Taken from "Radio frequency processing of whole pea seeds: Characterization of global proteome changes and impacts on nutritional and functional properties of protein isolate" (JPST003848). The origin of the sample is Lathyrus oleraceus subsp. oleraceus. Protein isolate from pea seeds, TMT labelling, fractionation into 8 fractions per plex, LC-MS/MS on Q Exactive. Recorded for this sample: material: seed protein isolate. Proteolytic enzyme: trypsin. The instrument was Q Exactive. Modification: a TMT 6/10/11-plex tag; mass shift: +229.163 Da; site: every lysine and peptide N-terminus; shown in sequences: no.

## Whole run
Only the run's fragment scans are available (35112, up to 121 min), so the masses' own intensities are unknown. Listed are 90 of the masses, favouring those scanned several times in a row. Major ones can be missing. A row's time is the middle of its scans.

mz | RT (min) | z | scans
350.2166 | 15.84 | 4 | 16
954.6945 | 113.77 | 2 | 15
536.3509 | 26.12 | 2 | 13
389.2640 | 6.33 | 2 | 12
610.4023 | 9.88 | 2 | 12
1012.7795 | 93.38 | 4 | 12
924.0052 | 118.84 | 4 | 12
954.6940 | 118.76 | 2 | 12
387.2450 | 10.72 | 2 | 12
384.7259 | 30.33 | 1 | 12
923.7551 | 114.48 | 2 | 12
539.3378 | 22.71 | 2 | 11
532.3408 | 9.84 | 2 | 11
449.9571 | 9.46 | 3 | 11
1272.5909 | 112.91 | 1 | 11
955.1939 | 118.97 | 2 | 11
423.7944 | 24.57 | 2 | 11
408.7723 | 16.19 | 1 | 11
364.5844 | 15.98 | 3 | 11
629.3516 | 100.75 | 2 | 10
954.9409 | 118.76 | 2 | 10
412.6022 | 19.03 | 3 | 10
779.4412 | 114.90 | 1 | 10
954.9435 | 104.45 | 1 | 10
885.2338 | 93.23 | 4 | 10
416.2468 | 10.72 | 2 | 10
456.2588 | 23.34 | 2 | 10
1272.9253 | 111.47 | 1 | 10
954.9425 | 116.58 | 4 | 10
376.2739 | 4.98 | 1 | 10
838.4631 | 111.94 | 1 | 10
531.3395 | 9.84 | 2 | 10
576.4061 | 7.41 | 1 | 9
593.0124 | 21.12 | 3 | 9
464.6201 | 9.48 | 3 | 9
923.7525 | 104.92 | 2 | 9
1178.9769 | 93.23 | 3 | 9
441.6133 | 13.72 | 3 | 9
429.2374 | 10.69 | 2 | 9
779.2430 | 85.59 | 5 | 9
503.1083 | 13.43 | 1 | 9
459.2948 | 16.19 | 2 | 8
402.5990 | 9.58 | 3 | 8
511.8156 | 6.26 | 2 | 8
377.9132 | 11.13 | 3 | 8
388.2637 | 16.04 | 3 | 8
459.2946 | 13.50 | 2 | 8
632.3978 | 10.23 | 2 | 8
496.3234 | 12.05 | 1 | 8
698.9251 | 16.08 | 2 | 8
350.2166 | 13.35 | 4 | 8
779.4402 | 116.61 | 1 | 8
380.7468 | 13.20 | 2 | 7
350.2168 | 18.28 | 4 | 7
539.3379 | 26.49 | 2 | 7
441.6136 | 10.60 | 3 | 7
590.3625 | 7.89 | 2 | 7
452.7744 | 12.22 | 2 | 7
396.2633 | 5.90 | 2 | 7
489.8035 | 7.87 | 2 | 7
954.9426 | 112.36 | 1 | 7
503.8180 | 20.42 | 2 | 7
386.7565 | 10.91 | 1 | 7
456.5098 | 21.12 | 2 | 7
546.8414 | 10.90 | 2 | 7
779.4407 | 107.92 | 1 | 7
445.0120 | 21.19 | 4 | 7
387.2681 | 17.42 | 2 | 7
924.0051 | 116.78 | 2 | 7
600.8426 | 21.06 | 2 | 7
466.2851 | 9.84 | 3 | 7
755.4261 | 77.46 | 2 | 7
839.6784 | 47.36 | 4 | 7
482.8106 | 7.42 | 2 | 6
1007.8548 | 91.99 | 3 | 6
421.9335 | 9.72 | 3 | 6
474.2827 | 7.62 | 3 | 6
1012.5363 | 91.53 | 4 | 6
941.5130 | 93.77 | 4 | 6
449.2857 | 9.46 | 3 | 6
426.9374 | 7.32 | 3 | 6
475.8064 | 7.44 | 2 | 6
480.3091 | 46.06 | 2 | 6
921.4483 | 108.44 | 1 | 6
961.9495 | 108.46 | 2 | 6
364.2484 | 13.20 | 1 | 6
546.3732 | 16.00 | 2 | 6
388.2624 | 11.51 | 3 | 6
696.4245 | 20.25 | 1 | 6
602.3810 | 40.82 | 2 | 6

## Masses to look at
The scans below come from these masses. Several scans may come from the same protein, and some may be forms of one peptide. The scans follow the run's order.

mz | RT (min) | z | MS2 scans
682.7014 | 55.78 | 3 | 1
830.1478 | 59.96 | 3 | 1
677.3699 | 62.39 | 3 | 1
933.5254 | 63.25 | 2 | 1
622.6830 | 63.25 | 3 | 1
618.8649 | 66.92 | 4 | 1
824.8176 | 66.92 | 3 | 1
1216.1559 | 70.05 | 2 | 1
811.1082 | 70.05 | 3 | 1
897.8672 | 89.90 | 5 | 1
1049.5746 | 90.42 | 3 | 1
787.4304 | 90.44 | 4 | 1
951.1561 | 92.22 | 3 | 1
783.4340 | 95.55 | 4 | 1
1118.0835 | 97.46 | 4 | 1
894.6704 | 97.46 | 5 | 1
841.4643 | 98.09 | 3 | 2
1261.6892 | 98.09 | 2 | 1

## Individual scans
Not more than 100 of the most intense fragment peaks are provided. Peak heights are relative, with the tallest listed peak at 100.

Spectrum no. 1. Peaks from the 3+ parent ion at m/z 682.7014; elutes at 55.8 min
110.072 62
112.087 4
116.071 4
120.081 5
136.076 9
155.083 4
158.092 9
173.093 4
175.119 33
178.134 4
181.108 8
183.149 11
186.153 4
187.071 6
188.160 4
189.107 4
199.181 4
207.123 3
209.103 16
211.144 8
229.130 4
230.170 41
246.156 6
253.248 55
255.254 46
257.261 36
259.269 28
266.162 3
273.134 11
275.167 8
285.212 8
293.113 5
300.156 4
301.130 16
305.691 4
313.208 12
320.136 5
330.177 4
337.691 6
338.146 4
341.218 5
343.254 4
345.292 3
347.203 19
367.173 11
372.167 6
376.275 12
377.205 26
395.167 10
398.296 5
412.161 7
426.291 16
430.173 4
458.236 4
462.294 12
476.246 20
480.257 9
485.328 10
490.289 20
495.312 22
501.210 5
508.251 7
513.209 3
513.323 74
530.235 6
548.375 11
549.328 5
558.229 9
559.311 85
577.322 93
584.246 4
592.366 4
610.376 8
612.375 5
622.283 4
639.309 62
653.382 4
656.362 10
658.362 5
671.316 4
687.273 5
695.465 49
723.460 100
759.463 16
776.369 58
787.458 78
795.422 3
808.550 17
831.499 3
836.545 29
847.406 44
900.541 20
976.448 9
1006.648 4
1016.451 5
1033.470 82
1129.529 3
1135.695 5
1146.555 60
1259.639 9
Marked peaks:
| m/z | ion |
|---|---|
| 175.12 | y1 +R |
| 246.16 | y2 +A |
| 347.20 | y3 +T |
| 476.25 | y4 +E |
| 639.31 | y5 +Y |
| 776.37 | y6 +H |
| 847.41 | y7 +A |
| 976.45 | y8 +E |
| 1033.47 | y9 +G |
| 1146.56 | y10 +L |
| 1259.64 | y11 +I |
| 377.21 | b1 +M(ox) |
| 490.29 | b2 +L |
| 577.32 | b3 +S |
| 787.46 | b5 +PL |
| 900.54 | b6 +I |
| 158.09 | y1-17 |
| 229.13 | y2-17 |
| 330.18 | y3-17 |
| 458.24 | y4-18 |
| 622.28 | y5-17 |
| 1016.45 | y9-17 |
| 1129.53 | y10-17 |
| 426.29 | b2-64 |
| 513.32 | b3-64 |
| 559.31 | b3-18 |
| 610.38 | b4-64 |
| 656.36 | b4-18 |
| 723.46 | b5-64 |
| 836.55 | b6-64 |
| 1006.65 | b8-64 |
| 1135.70 | b9-64 |
| 462.29 | a2 |
| 549.33 | a3 |
| 759.46 | a5 |
| 173.09 | internal TA |
| 181.11 | internal AH-28 |
| 183.15 | internal PL-28 |
| 187.07 | internal GE |
| 209.10 | internal AH |
| 211.14 | internal PL |
| 273.13 | internal HY-28 |
| 293.11 | internal YE |
| 300.16 | internal LGE |
| 301.13 | internal HY |
| 320.14 | internal EAH-18 |
| 338.15 | internal EAH |
| 372.17 | internal AHY |
| 395.17 | internal GEAH |
| 412.16 | internal HYE-18 |
| 430.17 | internal HYE |
| 501.21 | internal EAHY |
| 110.07 | immonium H |
| 112.09 | immonium R-17 |
| 136.08 | immonium Y |
| 230.17 | intact tag |
Possible sequences:
#1 M(ox)LSPLILGEAHYETAR, 99%
From: ATP synthase subunit beta (KIW84_065960, A0A9D4WEE2)

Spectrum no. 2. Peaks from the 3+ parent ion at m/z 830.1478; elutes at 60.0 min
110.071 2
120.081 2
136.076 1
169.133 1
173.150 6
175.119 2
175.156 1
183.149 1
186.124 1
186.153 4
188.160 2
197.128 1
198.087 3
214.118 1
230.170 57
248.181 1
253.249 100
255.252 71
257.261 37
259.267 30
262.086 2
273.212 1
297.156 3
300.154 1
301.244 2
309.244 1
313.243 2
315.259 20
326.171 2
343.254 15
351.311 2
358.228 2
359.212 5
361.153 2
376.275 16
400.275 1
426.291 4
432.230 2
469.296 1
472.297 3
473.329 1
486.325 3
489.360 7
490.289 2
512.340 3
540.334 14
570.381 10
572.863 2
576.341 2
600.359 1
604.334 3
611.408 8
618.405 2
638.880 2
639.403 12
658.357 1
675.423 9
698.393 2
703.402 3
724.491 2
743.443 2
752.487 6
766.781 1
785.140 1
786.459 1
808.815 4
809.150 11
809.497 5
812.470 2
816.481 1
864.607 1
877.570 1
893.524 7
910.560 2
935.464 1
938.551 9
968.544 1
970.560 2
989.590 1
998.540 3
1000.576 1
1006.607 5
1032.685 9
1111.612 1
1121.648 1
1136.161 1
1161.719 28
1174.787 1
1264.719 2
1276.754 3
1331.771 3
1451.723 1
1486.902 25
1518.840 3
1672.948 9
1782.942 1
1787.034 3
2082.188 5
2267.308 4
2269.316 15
Marked peaks:
| m/z | ion |
|---|---|
| 376.28 | y1 +K |
| 489.36 | y2 +L |
| 618.41 | y3 +E |
| 675.42 | y4 +G |
| 1032.69 | y5 +K |
| 1161.72 | y6 +E |
| 1276.75 | y7 +D |
| 638.88 | y7^2 |
| 1486.90 | y9 +PI |
| 1672.95 | y11 +GE |
| 893.52 | y12^2 +I |
| 343.25 | b1 +I |
| 490.29 | b2 +M(ox) |
| 604.33 | b3 +N |
| 703.40 | b4 +V |
| 816.48 | b5 +I |
| 2082.19 | y15-64 |
| 426.29 | b2-64 |
| 540.33 | b3-64 |
| 639.40 | b4-64 |
| 752.49 | b5-64 |
| 938.55 | b7-64 |
| 315.26 | a1 |
| 576.34 | a3 |
| 808.82 | prec-64^3 |
| 300.15 | internal IGE |
| 326.17 | internal PID |
| 361.15 | internal M(ox)NV |
| 812.47 | internal PIDEK |
| 230.17 | intact tag |
Possible sequences:
#1 IM(ox)NVIGEPIDEKGELK, 99%
From: ATP synthase subunit beta (KIW84_065960, A0A9D4WEE2)

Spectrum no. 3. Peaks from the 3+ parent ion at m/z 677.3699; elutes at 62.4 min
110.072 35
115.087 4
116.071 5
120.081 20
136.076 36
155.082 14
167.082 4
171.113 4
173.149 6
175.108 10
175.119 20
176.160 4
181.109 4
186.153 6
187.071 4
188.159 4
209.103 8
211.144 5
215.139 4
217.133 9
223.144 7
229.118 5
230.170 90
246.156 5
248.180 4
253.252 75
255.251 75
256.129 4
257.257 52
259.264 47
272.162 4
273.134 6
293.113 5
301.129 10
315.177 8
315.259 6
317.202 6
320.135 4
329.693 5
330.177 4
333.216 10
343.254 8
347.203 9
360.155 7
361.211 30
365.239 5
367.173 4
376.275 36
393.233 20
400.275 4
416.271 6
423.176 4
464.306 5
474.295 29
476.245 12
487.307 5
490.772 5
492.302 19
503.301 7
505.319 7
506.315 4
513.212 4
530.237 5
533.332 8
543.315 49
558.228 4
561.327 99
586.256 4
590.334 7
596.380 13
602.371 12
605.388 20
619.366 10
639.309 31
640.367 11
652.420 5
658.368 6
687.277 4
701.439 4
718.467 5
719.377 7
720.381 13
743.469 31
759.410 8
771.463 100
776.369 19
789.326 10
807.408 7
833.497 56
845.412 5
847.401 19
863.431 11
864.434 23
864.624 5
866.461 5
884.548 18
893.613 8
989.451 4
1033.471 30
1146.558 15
Against scan 1, this peptide measures about 15.99 Da lighter. The peaks in common include that scan's y2, y3, y4, y5, y6, y7, y9 and y10. Shifted by that mass: that scan's b1 to 361.21, b2 to 474.30, b3 to 561.33, b5 to 771.46, b6 to 884.55.
Marked peaks:
| m/z | ion |
|---|---|
| 175.12 | y1 +R |
| 246.16 | y2 +A |
| 347.20 | y3 +T |
| 476.25 | y4 +E |
| 639.31 | y5 +Y |
| 776.37 | y6 +H |
| 847.40 | y7 +A |
| 1033.47 | y9 +GE |
| 1146.56 | y10 +L |
| 361.21 | b1 +M |
| 474.30 | b2 +L |
| 561.33 | b3 +S |
| 771.46 | b5 +PL |
| 884.55 | b6 +I |
| 330.18 | y3-17 |
| 543.32 | b3-18 |
| 640.37 | b4-18 |
| 333.22 | a1 |
| 533.33 | a3 |
| 743.47 | a5 |
| 110.07 | immonium H |
| 136.08 | immonium Y |
| 230.17 | intact tag |
Possible sequences:
#1 MLSPLILGEAHYETAR, 99%
From: ATP synthase subunit beta (KIW84_065960, A0A9D4WEE2)

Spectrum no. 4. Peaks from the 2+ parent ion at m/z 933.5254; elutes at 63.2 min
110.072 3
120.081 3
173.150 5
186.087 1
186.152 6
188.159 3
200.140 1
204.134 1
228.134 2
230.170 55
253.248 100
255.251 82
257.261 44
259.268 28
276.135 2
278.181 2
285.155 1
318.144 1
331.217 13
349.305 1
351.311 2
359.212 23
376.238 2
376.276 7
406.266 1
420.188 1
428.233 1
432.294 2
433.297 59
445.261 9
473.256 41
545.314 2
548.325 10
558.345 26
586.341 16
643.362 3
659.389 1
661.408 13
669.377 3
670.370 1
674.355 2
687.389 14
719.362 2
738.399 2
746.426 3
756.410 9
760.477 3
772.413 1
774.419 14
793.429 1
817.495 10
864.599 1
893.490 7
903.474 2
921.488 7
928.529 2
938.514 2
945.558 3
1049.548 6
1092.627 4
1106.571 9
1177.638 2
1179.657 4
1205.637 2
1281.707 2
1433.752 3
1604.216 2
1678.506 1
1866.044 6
Marked peaks:
| m/z | ion |
|---|---|
| 376.28 | y1 +K |
| 433.30 | y2 +G |
| 548.33 | y3 +D |
| 661.41 | y4 +L |
| 760.48 | y5 +V |
| 817.50 | y6 +G |
| 945.56 | y7 +Q |
| 1092.63 | y8 +F |
| 1179.66 | y9 +S |
| 359.21 | b1 +E |
| 473.26 | b2 +N |
| 586.34 | b3 +I |
| 687.39 | b4 +T |
| 774.42 | b5 +S |
| 921.49 | b6 +F |
| 1049.55 | b7 +Q |
| 1106.57 | b8 +G |
| 1205.64 | b9 +V |
| 1433.75 | b11 +LD |
| 928.53 | y7-17 |
| 669.38 | b4-18 |
| 756.41 | b5-18 |
| 903.47 | b6-18 |
| 331.22 | a1 |
| 445.26 | a2 |
| 558.35 | a3 |
| 659.39 | a4 |
| 746.43 | a5 |
| 893.49 | a6 |
| 1177.64 | a9 |
| 1866.04 | prec |
| 186.09 | internal QG |
| 200.14 | internal NI-28 |
| 228.13 | internal NI |
| 276.14 | internal FQ |
| 285.16 | internal QGV |
| 420.19 | internal SFQG |
| 120.08 | immonium F |
| 230.17 | intact tag |
Possible sequences:
#1 ENITSFQGVLDGK, 99%
From: ATP synthase subunit beta (KIW84_065960, A0A9D4WEE2)

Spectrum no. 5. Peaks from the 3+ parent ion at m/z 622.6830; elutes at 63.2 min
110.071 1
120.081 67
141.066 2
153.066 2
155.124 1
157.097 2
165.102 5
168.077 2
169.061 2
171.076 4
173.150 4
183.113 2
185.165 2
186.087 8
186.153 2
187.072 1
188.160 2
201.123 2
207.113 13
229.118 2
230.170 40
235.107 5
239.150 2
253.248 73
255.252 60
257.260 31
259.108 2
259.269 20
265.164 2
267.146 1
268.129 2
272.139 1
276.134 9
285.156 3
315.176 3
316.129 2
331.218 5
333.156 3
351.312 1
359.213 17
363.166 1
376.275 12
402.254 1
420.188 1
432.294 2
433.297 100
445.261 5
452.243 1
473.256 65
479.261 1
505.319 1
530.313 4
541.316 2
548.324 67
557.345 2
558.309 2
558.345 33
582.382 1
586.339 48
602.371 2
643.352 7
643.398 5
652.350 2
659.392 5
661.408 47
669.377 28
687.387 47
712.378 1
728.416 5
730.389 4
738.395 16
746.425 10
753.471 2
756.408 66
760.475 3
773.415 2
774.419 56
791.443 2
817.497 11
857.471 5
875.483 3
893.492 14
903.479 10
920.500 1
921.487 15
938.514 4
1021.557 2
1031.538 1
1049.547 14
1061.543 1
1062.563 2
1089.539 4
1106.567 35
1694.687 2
Same neutral mass as scan 4, at another charge and at about the same time. The peaks in common include scan 4's b7, b8, y1, y2, y3, y4, y5 and y6.
Marked peaks:
| m/z | ion |
|---|---|
| 376.28 | y1 +K |
| 433.30 | y2 +G |
| 548.32 | y3 +D |
| 661.41 | y4 +L |
| 760.48 | y5 +V |
| 817.50 | y6 +G |
| 359.21 | b1 +E |
| 473.26 | b2 +N |
| 586.34 | b3 +I |
| 687.39 | b4 +T |
| 774.42 | b5 +S |
| 921.49 | b6 +F |
| 1049.55 | b7 +Q |
| 1106.57 | b8 +G |
| 530.31 | y3-18 |
| 643.40 | y4-18 |
| 669.38 | b4-18 |
| 756.41 | b5-18 |
| 903.48 | b6-18 |
| 1031.54 | b7-18 |
| 1089.54 | b8-17 |
| 331.22 | a1 |
| 445.26 | a2 |
| 558.35 | a3 |
| 659.39 | a4 |
| 746.43 | a5 |
| 893.49 | a6 |
| 1021.56 | a7 |
| 157.10 | internal GV |
| 186.09 | internal QG |
| 201.12 | internal LD-28 |
| 207.11 | internal SF-28 |
| 229.12 | internal LD |
| 235.11 | internal SF |
| 276.13 | internal FQ |
| 285.16 | internal QGV |
| 333.16 | internal FQG |
| 363.17 | internal SFQ |
| 420.19 | internal SFQG |
| 120.08 | immonium F |
| 230.17 | intact tag |
Possible sequences:
#1 ENITSFQGVLDGK, 99%
From: ATP synthase subunit beta (KIW84_065960, A0A9D4WEE2)

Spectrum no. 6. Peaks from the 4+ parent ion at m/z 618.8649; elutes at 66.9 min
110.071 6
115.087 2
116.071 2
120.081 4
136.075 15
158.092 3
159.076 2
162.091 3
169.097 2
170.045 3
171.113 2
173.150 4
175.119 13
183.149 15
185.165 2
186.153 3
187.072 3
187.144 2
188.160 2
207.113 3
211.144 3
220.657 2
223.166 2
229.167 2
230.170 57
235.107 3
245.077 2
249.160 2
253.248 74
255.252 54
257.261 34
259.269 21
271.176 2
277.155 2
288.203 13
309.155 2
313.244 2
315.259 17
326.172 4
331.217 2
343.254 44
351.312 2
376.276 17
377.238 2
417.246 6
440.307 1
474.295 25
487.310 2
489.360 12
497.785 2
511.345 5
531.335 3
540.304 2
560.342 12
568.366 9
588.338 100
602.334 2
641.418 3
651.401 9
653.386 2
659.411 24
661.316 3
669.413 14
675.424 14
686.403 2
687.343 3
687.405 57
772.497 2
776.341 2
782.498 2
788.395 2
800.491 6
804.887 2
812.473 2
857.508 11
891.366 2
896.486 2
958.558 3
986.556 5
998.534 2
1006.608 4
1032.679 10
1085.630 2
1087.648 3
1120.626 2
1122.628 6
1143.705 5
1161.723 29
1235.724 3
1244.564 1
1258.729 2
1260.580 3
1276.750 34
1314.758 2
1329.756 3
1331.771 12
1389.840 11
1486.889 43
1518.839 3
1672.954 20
Against scan 2, the neutral mass is about 15.99 Da lighter. The peaks in common include scan 2's y1, y2, y4, y5, y6, y7, y9 and y11. Moved by the same mass: that scan's b2 to 474.30, b3 to 588.34, b4 to 687.41, b5 to 800.49.
Marked peaks:
| m/z | ion |
|---|---|
| 376.28 | y1 +K |
| 489.36 | y2 +L |
| 675.42 | y4 +GE |
| 1032.68 | y5 +K |
| 1161.72 | y6 +E |
| 1276.75 | y7 +D |
| 1389.84 | y8 +I |
| 1486.89 | y9 +P |
| 1672.95 | y11 +GE |
| 343.25 | b1 +I |
| 474.30 | b2 +M |
| 588.34 | b3 +N |
| 687.41 | b4 +V |
| 800.49 | b5 +I |
| 857.51 | b6 +G |
| 986.56 | b7 +E |
| 1143.71 | y6-18 |
| 1258.73 | y7-18 |
| 315.26 | a1 |
| 560.34 | a3 |
| 659.41 | a4 |
| 772.50 | a5 |
| 958.56 | a7 |
| 159.08 | internal GE-28 |
| 171.11 | internal IG |
| 183.15 | internal PI-28 |
| 187.07 | internal GE |
| 211.14 | internal PI |
| 245.08 | internal DE |
| 326.17 | internal PID |
| 487.31 | internal EK |
| 602.33 | internal DEK |
| 812.47 | internal PIDEK |
| 230.17 | intact tag |
Possible sequences:
#1 IMNVIGEPIDEKGELK, 99%
From: ATP synthase subunit beta (KIW84_065960, A0A9D4WEE2)

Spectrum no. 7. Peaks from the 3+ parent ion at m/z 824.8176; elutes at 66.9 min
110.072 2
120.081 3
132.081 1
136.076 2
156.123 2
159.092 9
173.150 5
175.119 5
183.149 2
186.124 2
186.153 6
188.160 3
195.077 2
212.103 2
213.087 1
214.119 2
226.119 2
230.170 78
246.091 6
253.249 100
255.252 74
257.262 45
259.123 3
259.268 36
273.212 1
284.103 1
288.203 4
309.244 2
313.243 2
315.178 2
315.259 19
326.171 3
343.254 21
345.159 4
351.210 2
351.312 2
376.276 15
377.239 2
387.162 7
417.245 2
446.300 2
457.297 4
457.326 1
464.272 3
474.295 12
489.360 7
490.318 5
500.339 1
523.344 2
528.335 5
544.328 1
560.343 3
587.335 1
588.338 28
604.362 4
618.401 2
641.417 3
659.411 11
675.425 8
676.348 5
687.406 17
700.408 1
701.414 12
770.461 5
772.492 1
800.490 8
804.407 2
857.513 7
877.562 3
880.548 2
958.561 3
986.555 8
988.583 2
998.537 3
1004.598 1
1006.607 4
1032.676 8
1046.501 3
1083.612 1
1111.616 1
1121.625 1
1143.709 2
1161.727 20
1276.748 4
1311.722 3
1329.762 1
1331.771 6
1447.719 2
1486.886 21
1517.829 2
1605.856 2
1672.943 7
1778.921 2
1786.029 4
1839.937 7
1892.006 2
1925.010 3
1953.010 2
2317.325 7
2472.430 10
The same neutral mass as scan 6, in a different charge state and at about the same time. The peaks in common include that scan's y1, y2, y4, y5, y6, y7, y9 and y11.
Marked peaks:
| m/z | ion |
|---|---|
| 376.28 | y1 +K |
| 489.36 | y2 +L |
| 618.40 | y3 +E |
| 675.43 | y4 +G |
| 1032.68 | y5 +K |
| 1161.73 | y6 +E |
| 1276.75 | y7 +D |
| 1486.89 | y9 +PI |
| 1672.94 | y11 +GE |
| 1786.03 | y12 +I |
| 343.25 | b1 +I |
| 474.30 | b2 +M |
| 588.34 | b3 +N |
| 687.41 | b4 +V |
| 800.49 | b5 +I |
| 857.51 | b6 +G |
| 986.56 | b7 +E |
| 1083.61 | b8 +P |
| 1311.72 | b10 +ID |
| 1143.71 | y6-18 |
| 315.26 | a1 |
| 446.30 | a2 |
| 560.34 | a3 |
| 659.41 | a4 |
| 772.49 | a5 |
| 958.56 | a7 |
| 2472.43 | prec |
| 326.17 | internal PID |
| 345.16 | internal MNV |
| 544.33 | internal EKG |
| 230.17 | intact tag |
Possible sequences:
#1 IMNVIGEPIDEKGELK, 99%
From: ATP synthase subunit beta (KIW84_065960, A0A9D4WEE2)

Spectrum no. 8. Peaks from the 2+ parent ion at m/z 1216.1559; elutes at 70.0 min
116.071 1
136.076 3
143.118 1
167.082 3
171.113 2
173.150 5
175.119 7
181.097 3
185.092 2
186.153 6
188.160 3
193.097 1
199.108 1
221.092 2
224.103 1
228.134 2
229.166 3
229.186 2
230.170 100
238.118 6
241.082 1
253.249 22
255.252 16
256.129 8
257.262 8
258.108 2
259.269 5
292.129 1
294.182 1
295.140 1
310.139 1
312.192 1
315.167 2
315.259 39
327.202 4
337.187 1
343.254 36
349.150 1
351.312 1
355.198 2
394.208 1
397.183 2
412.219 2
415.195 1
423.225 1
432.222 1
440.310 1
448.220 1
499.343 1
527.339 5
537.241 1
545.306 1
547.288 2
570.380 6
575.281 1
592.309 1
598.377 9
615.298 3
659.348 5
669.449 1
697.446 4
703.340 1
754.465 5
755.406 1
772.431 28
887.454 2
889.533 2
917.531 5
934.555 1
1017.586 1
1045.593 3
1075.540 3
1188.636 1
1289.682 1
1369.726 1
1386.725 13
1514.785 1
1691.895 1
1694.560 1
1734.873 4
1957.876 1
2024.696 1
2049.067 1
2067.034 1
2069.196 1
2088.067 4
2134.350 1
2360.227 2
Marked peaks:
| m/z | ion |
|---|---|
| 175.12 | y1 +R |
| 432.22 | y3 +QE |
| 545.31 | y4 +L |
| 659.35 | y6 +GG |
| 772.43 | y7 +L |
| 887.45 | y8 +D |
| 1075.54 | y10 +ST |
| 1188.64 | y11 +L |
| 1289.68 | y12 +T |
| 1386.73 | y13 +P |
| 1514.79 | y14 +Q |
| 1734.87 | y16 +GY |
| 343.25 | b1 +I |
| 440.31 | b2 +P |
| 527.34 | b3 +S |
| 598.38 | b4 +A |
| 697.45 | b5 +V |
| 754.47 | b6 +G |
| 917.53 | b7 +Y |
| 1045.59 | b8 +Q |
| 415.20 | y3-17 |
| 755.41 | y7-17 |
| 315.26 | a1 |
| 499.34 | a3 |
| 570.38 | a4 |
| 669.45 | a5 |
| 889.53 | a7 |
| 143.12 | internal AV-28 |
| 167.08 | internal PS-18 |
| 171.11 | internal AV |
| 181.10 | internal PT-18 |
| 185.09 | internal PS |
| 193.10 | internal GY-28 |
| 199.11 | internal PT |
| 221.09 | internal GY |
| 228.13 | internal AVG |
| 238.12 | internal PSA-18 |
| 256.13 | internal PSA |
| 258.11 | internal QE |
| 292.13 | internal YQ |
| 294.18 | internal PTL-18 |
| 312.19 | internal PTL |
| 315.17 | internal SAVG |
| 349.15 | internal GYQ |
| 355.20 | internal PSAV |
| 412.22 | internal PSAVG |
| 448.22 | internal VGYQ |
| 575.28 | internal PSAVGY |
| 615.30 | internal PTLSTD |
| 136.08 | immonium Y |
| 230.17 | intact tag |
Possible sequences:
#1 IPSAVGYQPTLSTDLGGLQER, 99%
From: ATP synthase subunit beta (KIW84_065960, A0A9D4WEE2)

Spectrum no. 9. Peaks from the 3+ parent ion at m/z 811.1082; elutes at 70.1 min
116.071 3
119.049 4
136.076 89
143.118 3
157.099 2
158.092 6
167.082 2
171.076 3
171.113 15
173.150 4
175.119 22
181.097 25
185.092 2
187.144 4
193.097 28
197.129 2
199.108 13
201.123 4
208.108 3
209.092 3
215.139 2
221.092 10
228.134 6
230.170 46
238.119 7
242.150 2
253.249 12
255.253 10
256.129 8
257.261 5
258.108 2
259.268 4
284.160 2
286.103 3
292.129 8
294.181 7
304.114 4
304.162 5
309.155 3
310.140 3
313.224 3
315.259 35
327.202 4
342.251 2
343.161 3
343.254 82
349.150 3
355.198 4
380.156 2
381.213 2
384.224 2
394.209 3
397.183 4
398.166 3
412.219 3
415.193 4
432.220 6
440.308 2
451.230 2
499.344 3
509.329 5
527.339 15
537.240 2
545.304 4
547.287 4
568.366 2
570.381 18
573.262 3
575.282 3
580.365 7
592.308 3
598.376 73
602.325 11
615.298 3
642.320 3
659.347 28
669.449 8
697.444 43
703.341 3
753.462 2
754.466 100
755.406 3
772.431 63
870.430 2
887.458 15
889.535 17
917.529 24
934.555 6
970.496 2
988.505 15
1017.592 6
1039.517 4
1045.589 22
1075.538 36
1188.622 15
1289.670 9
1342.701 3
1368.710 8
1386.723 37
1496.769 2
The same neutral mass as scan 8, in a different charge state and at about the same time. The peaks in common include scan 8's y4, y6, y7, y8, y10, y11, y12 and y13.
Marked peaks:
| m/z | ion |
|---|---|
| 175.12 | y1 +R |
| 304.16 | y2 +E |
| 432.22 | y3 +Q |
| 545.30 | y4 +L |
| 602.33 | y5 +G |
| 659.35 | y6 +G |
| 772.43 | y7 +L |
| 887.46 | y8 +D |
| 988.51 | y9 +T |
| 1075.54 | y10 +S |
| 1188.62 | y11 +L |
| 1289.67 | y12 +T |
| 1386.72 | y13 +P |
| 343.25 | b1 +I |
| 440.31 | b2 +P |
| 527.34 | b3 +S |
| 598.38 | b4 +A |
| 697.44 | b5 +V |
| 754.47 | b6 +G |
| 917.53 | b7 +Y |
| 1045.59 | b8 +Q |
| 158.09 | y1-17 |
| 415.19 | y3-17 |
| 642.32 | y6-17 |
| 755.41 | y7-17 |
| 870.43 | y8-17 |
| 970.50 | y9-18 |
| 1368.71 | y13-18 |
| 1496.77 | y14-18 |
| 509.33 | b3-18 |
| 580.37 | b4-18 |
| 315.26 | a1 |
| 499.34 | a3 |
| 570.38 | a4 |
| 669.45 | a5 |
| 889.54 | a7 |
| 1017.59 | a8 |
| 143.12 | internal AV-28 |
| 167.08 | internal PS-18 |
| 171.11 | internal AV |
| 181.10 | internal PT-18 |
| 185.09 | internal PS |
| 187.14 | internal TL-28 |
| 193.10 | internal GY-28 |
| 197.13 | internal TL-18 |
| 199.11 | internal PT |
| 201.12 | internal LS |
| 215.14 | internal TL |
| 221.09 | internal GY |
| 228.13 | internal AVG |
| 238.12 | internal PSA-18 |
| 242.15 | internal LQ |
| 256.13 | internal PSA |
| 258.11 | internal QE |
| 286.10 | internal STD-18 |
| 292.13 | internal YQ |
| 304.11 | internal STD |
| 343.16 | internal DLGG |
| 349.15 | internal GYQ |
| 355.20 | internal PSAV |
| 412.22 | internal PSAVG |
| 575.28 | internal PSAVGY |
| 615.30 | internal PTLSTD |
| 136.08 | immonium Y |
| 230.17 | intact tag |
Possible sequences:
#1 IPSAVGYQPTLSTDLGGLQER, 99%
From: ATP synthase subunit beta (KIW84_065960, A0A9D4WEE2)

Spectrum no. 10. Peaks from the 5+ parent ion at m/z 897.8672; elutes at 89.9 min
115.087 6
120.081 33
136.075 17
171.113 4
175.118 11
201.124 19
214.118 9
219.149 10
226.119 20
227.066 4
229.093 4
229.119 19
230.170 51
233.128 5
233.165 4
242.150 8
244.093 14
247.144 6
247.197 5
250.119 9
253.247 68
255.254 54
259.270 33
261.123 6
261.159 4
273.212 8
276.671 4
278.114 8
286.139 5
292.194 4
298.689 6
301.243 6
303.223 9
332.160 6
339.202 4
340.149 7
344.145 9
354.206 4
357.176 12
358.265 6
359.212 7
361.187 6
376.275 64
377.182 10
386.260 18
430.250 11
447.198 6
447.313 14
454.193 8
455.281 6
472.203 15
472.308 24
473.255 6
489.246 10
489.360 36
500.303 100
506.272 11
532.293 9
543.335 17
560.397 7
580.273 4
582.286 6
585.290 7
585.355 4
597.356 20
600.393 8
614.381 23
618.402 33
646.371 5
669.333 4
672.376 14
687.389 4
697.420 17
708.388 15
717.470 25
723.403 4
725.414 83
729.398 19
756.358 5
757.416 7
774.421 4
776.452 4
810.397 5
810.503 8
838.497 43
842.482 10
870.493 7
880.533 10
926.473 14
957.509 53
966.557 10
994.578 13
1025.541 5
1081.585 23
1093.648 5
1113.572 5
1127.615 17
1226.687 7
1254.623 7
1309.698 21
Compared with scan 4, this peptide measures about 2619.26 Da heavier. Recurring here: that scan's b1, b2, b4, b5 and y1.
Marked peaks:
| m/z | ion |
|---|---|
| 376.28 | y1 +K |
| 447.31 | y2 +A |
| 560.40 | y3 +I |
| 359.21 | b1 +E |
| 473.26 | b2 +N |
| 687.39 | b4 +IT |
| 774.42 | b5 +S |
| 358.27 | y1-18 |
| 120.08 | immonium F |
| 136.08 | immonium Y |
| 230.17 | intact tag |
Possible sequences:
#1 ENITSFQGVLDGKYDDLSEQSFYM(ox)VGGIEEVIAK, 60%
From: ATP synthase subunit beta (KIW84_065960, A0A9D4WEE2), if the peptide is right

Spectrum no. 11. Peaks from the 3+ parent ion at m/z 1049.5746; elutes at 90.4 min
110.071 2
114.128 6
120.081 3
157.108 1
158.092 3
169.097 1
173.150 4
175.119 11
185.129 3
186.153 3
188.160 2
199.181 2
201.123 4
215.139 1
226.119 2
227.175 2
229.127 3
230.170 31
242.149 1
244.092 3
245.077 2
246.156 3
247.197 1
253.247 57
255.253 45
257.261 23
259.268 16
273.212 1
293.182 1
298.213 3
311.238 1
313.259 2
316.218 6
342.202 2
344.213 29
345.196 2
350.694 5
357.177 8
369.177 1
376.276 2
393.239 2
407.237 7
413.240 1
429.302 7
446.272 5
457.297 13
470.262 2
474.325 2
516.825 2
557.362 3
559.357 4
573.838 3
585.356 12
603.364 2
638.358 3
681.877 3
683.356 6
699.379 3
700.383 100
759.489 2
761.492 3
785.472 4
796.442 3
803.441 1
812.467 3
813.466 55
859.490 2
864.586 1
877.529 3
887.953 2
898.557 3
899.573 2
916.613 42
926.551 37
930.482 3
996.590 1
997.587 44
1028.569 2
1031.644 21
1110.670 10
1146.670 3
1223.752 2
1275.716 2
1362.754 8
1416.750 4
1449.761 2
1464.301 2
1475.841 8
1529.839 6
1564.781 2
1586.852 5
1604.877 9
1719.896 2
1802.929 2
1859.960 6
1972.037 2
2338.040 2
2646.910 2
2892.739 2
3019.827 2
Marked peaks:
| m/z | ion |
|---|---|
| 175.12 | y1 +R |
| 246.16 | y2 +A |
| 446.27 | y4 +TV |
| 559.36 | y5 +L |
| 916.61 | y6 +K |
| 1031.64 | y7 +D |
| 1146.67 | y8 +D |
| 573.84 | y8^2 |
| 1275.72 | y9 +E |
| 638.36 | y9^2 |
| 1362.75 | y10 +S |
| 681.88 | y10^2 |
| 1604.88 | y12 +EL |
| 1719.90 | y13 +D |
| 344.21 | b1 +N |
| 457.30 | b2 +L |
| 585.36 | b3 +Q |
| 700.38 | b4 +D |
| 813.47 | b5 +I |
| 926.55 | b6 +I |
| 997.59 | b7 +A |
| 1110.67 | b8 +I |
| 1223.75 | b9 +L |
| 157.11 | y1-18 |
| 158.09 | y1-17 |
| 229.13 | y2-17 |
| 1586.85 | y12-18 |
| 1802.93 | y14-64 |
| 1859.96 | y15-64 |
| 683.36 | b4-17 |
| 796.44 | b5-17 |
| 316.22 | a1 |
| 429.30 | a2 |
| 557.36 | a3 |
| 785.47 | a5 |
| 898.56 | a6 |
| 185.13 | internal IA |
| 199.18 | internal II-28 |
| 201.12 | internal LS |
| 215.14 | internal LT |
| 227.18 | internal II |
| 242.15 | internal LQ |
| 244.09 | internal QD |
| 245.08 | internal DE |
| 298.21 | internal IIA |
| 342.20 | internal DII |
| 357.18 | internal LQD |
| 413.24 | internal DIIA |
| 470.26 | internal LQDI |
| 230.17 | intact tag |
Possible sequences:
#1 NLQDIIAILGM(ox)DELSEDDKLTVAR, 99%
From: ATP synthase subunit beta (KIW84_065960, A0A9D4WEE2)

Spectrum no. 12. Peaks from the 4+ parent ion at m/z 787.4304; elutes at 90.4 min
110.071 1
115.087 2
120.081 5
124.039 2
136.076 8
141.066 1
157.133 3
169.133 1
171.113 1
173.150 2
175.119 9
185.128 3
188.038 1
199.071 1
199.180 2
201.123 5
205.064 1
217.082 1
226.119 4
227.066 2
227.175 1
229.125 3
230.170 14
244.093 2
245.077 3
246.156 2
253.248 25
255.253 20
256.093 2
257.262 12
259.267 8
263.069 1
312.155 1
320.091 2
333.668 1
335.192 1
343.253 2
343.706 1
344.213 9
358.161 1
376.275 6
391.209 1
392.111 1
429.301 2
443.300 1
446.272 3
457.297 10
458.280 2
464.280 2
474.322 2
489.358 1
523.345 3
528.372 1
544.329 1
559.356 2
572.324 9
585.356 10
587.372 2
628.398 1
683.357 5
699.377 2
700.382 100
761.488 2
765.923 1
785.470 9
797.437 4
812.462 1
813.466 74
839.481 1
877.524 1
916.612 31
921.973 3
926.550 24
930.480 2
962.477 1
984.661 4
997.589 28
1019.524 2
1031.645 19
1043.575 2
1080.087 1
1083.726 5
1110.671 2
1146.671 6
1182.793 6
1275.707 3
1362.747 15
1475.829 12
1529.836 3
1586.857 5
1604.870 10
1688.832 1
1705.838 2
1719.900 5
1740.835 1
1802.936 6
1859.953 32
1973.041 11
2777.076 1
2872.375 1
Same neutral mass as scan 11, in a different charge state and at about the same time. Shared peaks include scan 11's y5, y6, y7, y8, y9, y10, y12 and y13.
Marked peaks:
| m/z | ion |
|---|---|
| 175.12 | y1 +R |
| 246.16 | y2 +A |
| 446.27 | y4 +TV |
| 559.36 | y5 +L |
| 916.61 | y6 +K |
| 1031.65 | y7 +D |
| 1146.67 | y8 +D |
| 1275.71 | y9 +E |
| 1362.75 | y10 +S |
| 1475.83 | y11 +L |
| 1604.87 | y12 +E |
| 1719.90 | y13 +D |
| 962.48 | y15^2 +GM(ox) |
| 344.21 | b1 +N |
| 457.30 | b2 +L |
| 585.36 | b3 +Q |
| 700.38 | b4 +D |
| 813.47 | b5 +I |
| 926.55 | b6 +I |
| 997.59 | b7 +A |
| 1110.67 | b8 +I |
| 1586.86 | y12-18 |
| 1802.94 | y14-64 |
| 1859.95 | y15-64 |
| 930.48 | y15-64^2 |
| 1973.04 | y16-64 |
| 683.36 | b4-17 |
| 429.30 | a2 |
| 785.47 | a5 |
| 157.13 | internal IA-28 |
| 171.11 | internal LG |
| 185.13 | internal IA |
| 199.07 | internal SE-18 |
| 199.18 | internal II-28 |
| 201.12 | internal LS |
| 205.06 | internal GM(ox) |
| 217.08 | internal SE |
| 227.07 | internal DE-18 |
| 227.18 | internal II |
| 244.09 | internal QD |
| 245.08 | internal DE |
| 263.07 | internal M(ox)D |
| 320.09 | internal GM(ox)D |
| 358.16 | internal DEL |
| 392.11 | internal M(ox)DE |
| 230.17 | intact tag |
Possible sequences:
#1 NLQDIIAILGM(ox)DELSEDDKLTVAR, 99%
From: ATP synthase subunit beta (KIW84_065960, A0A9D4WEE2)

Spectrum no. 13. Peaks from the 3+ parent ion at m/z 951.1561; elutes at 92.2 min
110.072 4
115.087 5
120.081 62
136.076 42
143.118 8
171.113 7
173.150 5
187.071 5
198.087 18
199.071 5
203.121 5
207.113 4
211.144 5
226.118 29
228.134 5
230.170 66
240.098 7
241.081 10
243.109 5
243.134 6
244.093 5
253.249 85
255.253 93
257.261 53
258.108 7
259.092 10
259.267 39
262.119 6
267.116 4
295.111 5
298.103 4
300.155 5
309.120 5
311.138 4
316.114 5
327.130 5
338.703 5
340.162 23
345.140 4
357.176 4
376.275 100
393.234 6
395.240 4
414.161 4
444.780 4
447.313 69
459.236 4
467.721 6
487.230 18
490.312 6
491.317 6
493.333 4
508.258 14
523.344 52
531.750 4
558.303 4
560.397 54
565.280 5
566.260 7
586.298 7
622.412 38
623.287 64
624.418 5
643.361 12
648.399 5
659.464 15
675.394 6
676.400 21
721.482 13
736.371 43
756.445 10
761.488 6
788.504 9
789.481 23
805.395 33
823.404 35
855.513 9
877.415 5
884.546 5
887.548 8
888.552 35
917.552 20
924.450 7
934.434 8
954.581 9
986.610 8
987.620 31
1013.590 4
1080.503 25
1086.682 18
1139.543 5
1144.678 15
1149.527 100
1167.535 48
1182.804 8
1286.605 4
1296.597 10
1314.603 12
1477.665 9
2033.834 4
Marked peaks:
| m/z | ion |
|---|---|
| 376.28 | y1 +K |
| 447.31 | y2 +A |
| 560.40 | y3 +I |
| 659.46 | y4 +V |
| 788.50 | y5 +E |
| 917.55 | y6 +E |
| 1144.68 | y9 +GGI |
| 393.23 | b1 +Y |
| 508.26 | b2 +D |
| 623.29 | b3 +D |
| 736.37 | b4 +L |
| 823.40 | b5 +S |
| 1080.50 | b7 +EQ |
| 1167.54 | b8 +S |
| 1314.60 | b9 +F |
| 1477.67 | b10 +Y |
| 805.40 | b5-18 |
| 934.43 | b6-18 |
| 1149.53 | b8-18 |
| 1296.60 | b9-18 |
| 1139.54 | a8 |
| 1286.61 | a9 |
| 143.12 | internal GI-28 |
| 171.11 | internal GI |
| 228.13 | internal GGI |
| 240.10 | internal EQ-18 |
| 241.08 | internal EE-18 |
| 243.13 | internal IE |
| 258.11 | internal EQ |
| 259.09 | internal EE |
| 267.12 | internal YM-28 |
| 295.11 | internal YM |
| 300.16 | internal GIE |
| 311.14 | internal FY |
| 327.13 | internal SEQ-18 |
| 345.14 | internal SEQ |
| 357.18 | internal GGIE |
| 120.08 | immonium F |
| 136.08 | immonium Y |
| 230.17 | intact tag |
Possible sequences:
#1 YDDLSEQSFYMVGGIEEVIAK, 99%
From: ATP synthase subunit beta (KIW84_065960, A0A9D4WEE2)

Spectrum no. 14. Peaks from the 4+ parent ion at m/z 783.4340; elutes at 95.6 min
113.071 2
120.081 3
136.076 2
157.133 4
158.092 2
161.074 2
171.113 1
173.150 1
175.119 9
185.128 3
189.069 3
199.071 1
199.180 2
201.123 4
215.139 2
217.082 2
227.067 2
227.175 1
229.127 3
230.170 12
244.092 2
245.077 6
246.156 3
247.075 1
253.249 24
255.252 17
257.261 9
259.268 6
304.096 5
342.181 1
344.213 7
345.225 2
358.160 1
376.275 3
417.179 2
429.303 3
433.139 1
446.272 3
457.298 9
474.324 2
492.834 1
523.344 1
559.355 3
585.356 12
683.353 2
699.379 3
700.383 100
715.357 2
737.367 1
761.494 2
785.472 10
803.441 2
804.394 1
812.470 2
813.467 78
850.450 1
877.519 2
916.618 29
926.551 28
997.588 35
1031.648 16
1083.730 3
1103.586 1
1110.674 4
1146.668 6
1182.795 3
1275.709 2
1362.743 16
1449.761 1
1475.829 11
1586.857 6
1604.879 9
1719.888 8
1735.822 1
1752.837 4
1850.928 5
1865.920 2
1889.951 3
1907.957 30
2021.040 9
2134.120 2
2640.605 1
Against scan 12, this peptide measures about 15.99 Da lighter. Recurring here: scan 12's y6, y7, y8, y9, y10, y11, y12 and y13.
Marked peaks:
| m/z | ion |
|---|---|
| 175.12 | y1 +R |
| 246.16 | y2 +A |
| 345.23 | y3 +V |
| 446.27 | y4 +T |
| 559.36 | y5 +L |
| 916.62 | y6 +K |
| 1031.65 | y7 +D |
| 1146.67 | y8 +D |
| 1275.71 | y9 +E |
| 1362.74 | y10 +S |
| 1475.83 | y11 +L |
| 1604.88 | y12 +E |
| 1719.89 | y13 +D |
| 1850.93 | y14 +M |
| 1907.96 | y15 +G |
| 2021.04 | y16 +L |
| 2134.12 | y17 +I |
| 344.21 | b1 +N |
| 457.30 | b2 +L |
| 585.36 | b3 +Q |
| 700.38 | b4 +D |
| 813.47 | b5 +I |
| 926.55 | b6 +I |
| 997.59 | b7 +A |
| 1110.67 | b8 +I |
| 158.09 | y1-17 |
| 229.13 | y2-17 |
| 1586.86 | y12-18 |
| 1889.95 | y15-18 |
| 683.35 | b4-17 |
| 429.30 | a2 |
| 785.47 | a5 |
| 157.13 | internal IA-28 |
| 161.07 | internal GM-28 |
| 171.11 | internal LG |
| 185.13 | internal IA |
| 189.07 | internal GM |
| 199.07 | internal SE-18 |
| 199.18 | internal II-28 |
| 201.12 | internal LS |
| 215.14 | internal LT |
| 217.08 | internal SE |
| 227.07 | internal DE-18 |
| 227.18 | internal II |
| 244.09 | internal QD |
| 245.08 | internal DE |
| 247.08 | internal MD |
| 304.10 | internal GMD |
| 358.16 | internal DEL |
| 417.18 | internal LGMD |
| 433.14 | internal GMDE |
| 230.17 | intact tag |
Possible sequences:
#1 NLQDIIAILGMDELSEDDKLTVAR, 99%
From: ATP synthase subunit beta (KIW84_065960, A0A9D4WEE2)

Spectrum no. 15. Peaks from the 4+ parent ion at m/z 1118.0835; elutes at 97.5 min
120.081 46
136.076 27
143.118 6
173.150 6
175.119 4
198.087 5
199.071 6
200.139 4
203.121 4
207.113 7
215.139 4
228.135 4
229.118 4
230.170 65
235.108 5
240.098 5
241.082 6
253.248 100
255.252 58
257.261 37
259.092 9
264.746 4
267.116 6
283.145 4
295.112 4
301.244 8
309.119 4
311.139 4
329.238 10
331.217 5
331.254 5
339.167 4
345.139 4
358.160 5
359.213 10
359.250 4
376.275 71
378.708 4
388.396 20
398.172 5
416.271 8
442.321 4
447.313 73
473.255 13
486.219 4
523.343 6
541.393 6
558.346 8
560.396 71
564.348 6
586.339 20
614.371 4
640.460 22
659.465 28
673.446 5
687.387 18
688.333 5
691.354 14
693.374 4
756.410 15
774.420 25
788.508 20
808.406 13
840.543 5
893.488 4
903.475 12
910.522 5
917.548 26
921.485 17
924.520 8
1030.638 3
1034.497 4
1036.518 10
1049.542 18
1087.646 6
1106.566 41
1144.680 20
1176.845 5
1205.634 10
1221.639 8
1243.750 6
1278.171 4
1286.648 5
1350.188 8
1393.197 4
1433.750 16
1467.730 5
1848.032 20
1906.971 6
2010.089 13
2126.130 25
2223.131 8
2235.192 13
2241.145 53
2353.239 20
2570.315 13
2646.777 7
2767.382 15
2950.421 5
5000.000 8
Against scan 13, the neutral mass is about 1617.86 Da heavier. Recurring here: that scan's y1, y2, y3, y4, y5, y6 and y9. Shifted by that mass: scan 13's b2 to 2126.13 (b15 here), b3 to 2241.15 (b16 here).
Marked peaks:
| m/z | ion |
|---|---|
| 376.28 | y1 +K |
| 447.31 | y2 +A |
| 560.40 | y3 +I |
| 659.47 | y4 +V |
| 788.51 | y5 +E |
| 917.55 | y6 +E |
| 1030.64 | y7 +I |
| 1087.65 | y8 +G |
| 1144.68 | y9 +G |
| 1243.75 | y10 +V |
| 359.21 | b1 +E |
| 473.26 | b2 +N |
| 586.34 | b3 +I |
| 687.39 | b4 +T |
| 774.42 | b5 +S |
| 921.49 | b6 +F |
| 1049.54 | b7 +Q |
| 1106.57 | b8 +G |
| 1205.63 | b9 +V |
| 1433.75 | b11 +LD |
| 1848.03 | b13 +GK |
| 924.52 | b13^2 |
| 2126.13 | b15 +YD |
| 2241.15 | b16 +D |
| 2570.32 | b19 +LSE |
| 1393.20 | b21^2 +QS |
| 359.25 | y1-17 |
| 756.41 | b5-18 |
| 903.48 | b6-18 |
| 2223.13 | b16-18 |
| 2767.38 | b21-18 |
| 331.22 | a1 |
| 558.35 | a3 |
| 893.49 | a6 |
| 200.14 | internal NI-28 |
| 207.11 | internal SF-28 |
| 215.14 | internal IT |
| 228.14 | internal NI |
| 229.12 | internal LD |
| 235.11 | internal SF |
| 241.08 | internal EE-18 |
| 259.09 | internal EE |
| 267.12 | internal YM-28 |
| 283.15 | internal FY-28 |
| 295.11 | internal YM |
| 311.14 | internal FY |
| 345.14 | internal SEQ |
| 358.16 | internal EEV |
| 398.17 | internal SFY |
| 693.37 | internal DGKY |
| 120.08 | immonium F |
| 136.08 | immonium Y |
| 230.17 | intact tag |
Possible sequences:
#1 ENITSFQGVLDGKYDDLSEQSFYMVGGIEEVIAK, 99%
From: ATP synthase subunit beta (KIW84_065960, A0A9D4WEE2)

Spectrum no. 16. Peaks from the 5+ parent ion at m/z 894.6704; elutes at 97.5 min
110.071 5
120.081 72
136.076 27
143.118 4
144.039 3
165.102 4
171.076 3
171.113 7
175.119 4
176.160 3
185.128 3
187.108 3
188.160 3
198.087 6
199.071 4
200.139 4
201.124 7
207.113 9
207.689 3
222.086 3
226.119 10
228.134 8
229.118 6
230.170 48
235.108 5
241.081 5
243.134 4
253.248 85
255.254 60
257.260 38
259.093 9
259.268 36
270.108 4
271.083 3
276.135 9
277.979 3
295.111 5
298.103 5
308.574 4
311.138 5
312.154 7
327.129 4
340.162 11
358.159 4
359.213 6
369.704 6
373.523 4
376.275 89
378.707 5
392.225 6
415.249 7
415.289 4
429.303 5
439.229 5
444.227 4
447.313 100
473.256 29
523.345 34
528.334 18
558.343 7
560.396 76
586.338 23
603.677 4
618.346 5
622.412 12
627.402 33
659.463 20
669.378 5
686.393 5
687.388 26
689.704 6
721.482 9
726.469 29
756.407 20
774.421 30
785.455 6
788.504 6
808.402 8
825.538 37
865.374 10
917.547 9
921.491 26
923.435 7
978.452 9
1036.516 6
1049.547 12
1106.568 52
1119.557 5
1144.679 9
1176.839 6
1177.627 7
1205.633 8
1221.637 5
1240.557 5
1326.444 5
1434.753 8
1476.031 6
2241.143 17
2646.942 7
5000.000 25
Same neutral mass as scan 15, at another charge and at about the same time. Shared peaks include scan 15's b16, y1, y2, y3, y4, y5, y6 and y9.
Marked peaks:
| m/z | ion |
|---|---|
| 376.28 | y1 +K |
| 447.31 | y2 +A |
| 560.40 | y3 +I |
| 659.46 | y4 +V |
| 788.50 | y5 +E |
| 917.55 | y6 +E |
| 1144.68 | y9 +GGI |
| 359.21 | b1 +E |
| 473.26 | b2 +N |
| 586.34 | b3 +I |
| 687.39 | b4 +T |
| 774.42 | b5 +S |
| 921.49 | b6 +F |
| 1049.55 | b7 +Q |
| 1106.57 | b8 +G |
| 1205.63 | b9 +V |
| 2241.14 | b16 |
| 1177.63 | b17^2 +L |
| 429.30 | y2-18 |
| 669.38 | b4-18 |
| 756.41 | b5-18 |
| 558.34 | a3 |
| 143.12 | internal GI-28 |
| 171.11 | internal GI |
| 185.13 | internal IA |
| 200.14 | internal NI-28 |
| 201.12 | internal LS |
| 207.11 | internal SF-28 |
| 228.13 | internal NI |
| 229.12 | internal LD |
| 235.11 | internal SF |
| 241.08 | internal EE-18 |
| 243.13 | internal IE |
| 259.09 | internal EE |
| 276.14 | internal FQ |
| 295.11 | internal YM |
| 311.14 | internal FY |
| 358.16 | internal EEV |
| 415.29 | internal GK |
| 120.08 | immonium F |
| 136.08 | immonium Y |
| 230.17 | intact tag |
Possible sequences:
#1 ENITSFQGVLDGKYDDLSEQSFYMVGGIEEVIAK, 99%
From: ATP synthase subunit beta (KIW84_065960, A0A9D4WEE2)

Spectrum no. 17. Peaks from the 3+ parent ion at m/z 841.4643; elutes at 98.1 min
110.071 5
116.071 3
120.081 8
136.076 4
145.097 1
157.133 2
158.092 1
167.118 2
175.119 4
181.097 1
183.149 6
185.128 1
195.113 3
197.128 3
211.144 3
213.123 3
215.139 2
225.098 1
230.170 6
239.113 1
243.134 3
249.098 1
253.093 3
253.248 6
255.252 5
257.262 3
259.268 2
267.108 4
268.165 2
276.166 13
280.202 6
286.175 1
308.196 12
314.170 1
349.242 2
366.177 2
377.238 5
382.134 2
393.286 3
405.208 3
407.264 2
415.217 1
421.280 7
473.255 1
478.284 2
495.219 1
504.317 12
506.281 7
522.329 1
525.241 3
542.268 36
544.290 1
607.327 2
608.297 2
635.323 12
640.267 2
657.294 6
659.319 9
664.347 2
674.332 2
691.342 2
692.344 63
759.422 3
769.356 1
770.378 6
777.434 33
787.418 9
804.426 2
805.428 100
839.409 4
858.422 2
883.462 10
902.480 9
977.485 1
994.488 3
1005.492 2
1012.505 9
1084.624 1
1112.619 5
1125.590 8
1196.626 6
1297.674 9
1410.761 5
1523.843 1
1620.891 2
Marked peaks:
| m/z | ion |
|---|---|
| 175.12 | y1 +R |
| 276.17 | y2 +T |
| 405.21 | y3 +E |
| 542.27 | y4 +H |
| 657.29 | y5 +D |
| 770.38 | y6 +L |
| 883.46 | y7 +L |
| 1012.51 | y8 +E |
| 1125.59 | y9 +L |
| 1196.63 | y10 +A |
| 1297.67 | y11 +T |
| 1410.76 | y12 +L |
| 1523.84 | y13 +I |
| 1620.89 | y14 +P |
| 377.24 | b1 +F |
| 506.28 | b2 +E |
| 635.32 | b3 +E |
| 692.34 | b4 +G |
| 805.43 | b5 +L |
| 902.48 | b6 +P |
| 1112.62 | b8 +PI |
| 158.09 | y1-17 |
| 525.24 | y4-17 |
| 640.27 | y5-17 |
| 994.49 | y8-18 |
| 674.33 | b4-18 |
| 787.42 | b5-18 |
| 349.24 | a1 |
| 478.28 | a2 |
| 607.33 | a3 |
| 664.35 | a4 |
| 777.43 | a5 |
| 1084.62 | a8 |
| 157.13 | internal AL-28 |
| 167.12 | internal PP-28 |
| 183.15 | internal LP-28 |
| 185.13 | internal AL |
| 195.11 | internal PP |
| 197.13 | internal LT-18 |
| 211.14 | internal LP |
| 215.14 | internal LT |
| 225.10 | internal DH-28 |
| 239.11 | internal HE-28 |
| 243.13 | internal LE |
| 249.10 | internal HE-18 |
| 253.09 | internal DH |
| 267.11 | internal HE |
| 268.17 | internal GLP |
| 286.18 | internal LTA |
| 308.20 | internal LPP |
| 314.17 | internal ALE |
| 366.18 | internal LDH |
| 382.13 | internal DHE |
| 415.22 | internal TALE |
| 421.28 | internal LPPI |
| 495.22 | internal LDHE |
| 522.33 | internal PPILT |
| 110.07 | immonium H |
| 120.08 | immonium F |
| 230.17 | intact tag |
Possible sequences:
#1 FEEGLPPILTALELLDHETR, 99%
From: ATP synthase subunit beta (KIW84_065960, A0A9D4WEE2)

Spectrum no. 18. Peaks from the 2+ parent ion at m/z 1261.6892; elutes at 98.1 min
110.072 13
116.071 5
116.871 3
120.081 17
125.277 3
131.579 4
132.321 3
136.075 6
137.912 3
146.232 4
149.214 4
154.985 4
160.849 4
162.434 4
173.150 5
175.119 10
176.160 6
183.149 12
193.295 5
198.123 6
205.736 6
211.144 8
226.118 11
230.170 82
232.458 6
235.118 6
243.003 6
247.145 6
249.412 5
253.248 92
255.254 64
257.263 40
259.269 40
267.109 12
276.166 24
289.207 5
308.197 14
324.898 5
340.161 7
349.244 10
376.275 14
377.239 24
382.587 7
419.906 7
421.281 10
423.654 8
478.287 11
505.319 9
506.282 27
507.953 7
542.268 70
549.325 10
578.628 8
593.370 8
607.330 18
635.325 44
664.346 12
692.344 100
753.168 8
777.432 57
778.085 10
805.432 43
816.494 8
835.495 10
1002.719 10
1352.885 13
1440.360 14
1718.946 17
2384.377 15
The same neutral mass as scan 17, at another charge and at about the same time. The peaks in common include that scan's b1, b2, b3, b4, b5, y1, y2 and y4.
Marked peaks:
| m/z | ion |
|---|---|
| 175.12 | y1 +R |
| 276.17 | y2 +T |
| 542.27 | y4 +HE |
| 377.24 | b1 +F |
| 506.28 | b2 +E |
| 635.33 | b3 +E |
| 692.34 | b4 +G |
| 805.43 | b5 +L |
| 349.24 | a1 |
| 478.29 | a2 |
| 607.33 | a3 |
| 664.35 | a4 |
| 777.43 | a5 |
| 308.20 | internal LPP |
| 421.28 | internal LPPI |
| 593.37 | internal PPILTA |
| 110.07 | immonium H |
| 120.08 | immonium F |
| 230.17 | intact tag |
Possible sequences:
#1 FEEGLPPILTALELLDHETR, 90%
From: ATP synthase subunit beta (KIW84_065960, A0A9D4WEE2)

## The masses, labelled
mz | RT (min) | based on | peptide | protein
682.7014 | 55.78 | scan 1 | M(ox)LSPLILGEAHYETAR | ATP synthase subunit beta (A0A9D4WEE2)
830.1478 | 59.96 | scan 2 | IM(ox)NVIGEPIDEKGELK | ATP synthase subunit beta (A0A9D4WEE2)
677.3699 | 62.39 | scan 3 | MLSPLILGEAHYETAR | ATP synthase subunit beta (A0A9D4WEE2)
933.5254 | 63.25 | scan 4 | ENITSFQGVLDGK | ATP synthase subunit beta (A0A9D4WEE2)
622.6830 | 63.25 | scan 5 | ENITSFQGVLDGK | ATP synthase subunit beta (A0A9D4WEE2)
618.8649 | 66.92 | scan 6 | IMNVIGEPIDEKGELK | ATP synthase subunit beta (A0A9D4WEE2)
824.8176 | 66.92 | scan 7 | IMNVIGEPIDEKGELK | ATP synthase subunit beta (A0A9D4WEE2)
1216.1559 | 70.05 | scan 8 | IPSAVGYQPTLSTDLGGLQER | ATP synthase subunit beta (A0A9D4WEE2)
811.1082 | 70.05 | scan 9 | IPSAVGYQPTLSTDLGGLQER | ATP synthase subunit beta (A0A9D4WEE2)
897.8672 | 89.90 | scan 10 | ENITSFQGVLDGKYDDLSEQSFYM(ox)VGGIEEVIAK (uncertain) | ATP synthase subunit beta (A0A9D4WEE2), if the peptide is right
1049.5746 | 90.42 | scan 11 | NLQDIIAILGM(ox)DELSEDDKLTVAR | ATP synthase subunit beta (A0A9D4WEE2)
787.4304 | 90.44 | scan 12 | NLQDIIAILGM(ox)DELSEDDKLTVAR | ATP synthase subunit beta (A0A9D4WEE2)
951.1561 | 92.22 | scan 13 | YDDLSEQSFYMVGGIEEVIAK | ATP synthase subunit beta (A0A9D4WEE2)
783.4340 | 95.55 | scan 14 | NLQDIIAILGMDELSEDDKLTVAR | ATP synthase subunit beta (A0A9D4WEE2)
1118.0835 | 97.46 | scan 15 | ENITSFQGVLDGKYDDLSEQSFYMVGGIEEVIAK | ATP synthase subunit beta (A0A9D4WEE2)
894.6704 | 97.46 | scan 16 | ENITSFQGVLDGKYDDLSEQSFYMVGGIEEVIAK | ATP synthase subunit beta (A0A9D4WEE2)
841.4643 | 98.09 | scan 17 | FEEGLPPILTALELLDHETR | ATP synthase subunit beta (A0A9D4WEE2)
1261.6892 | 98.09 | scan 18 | FEEGLPPILTALELLDHETR | ATP synthase subunit beta (A0A9D4WEE2)

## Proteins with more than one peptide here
- Scans 1, 2, 3, 4, 5, 6, 7, 8, 9, 11, 12, 13, 14, 15, 16, 17 and 18: 8 peptides of ATP synthase subunit beta (KIW84_065960, A0A9D4WEE2). These scans cover residues 114-133, 183-198, 366-386, 448-463, 474-497 and 527-560 of its 573 residues. Scan 10 may belong here too.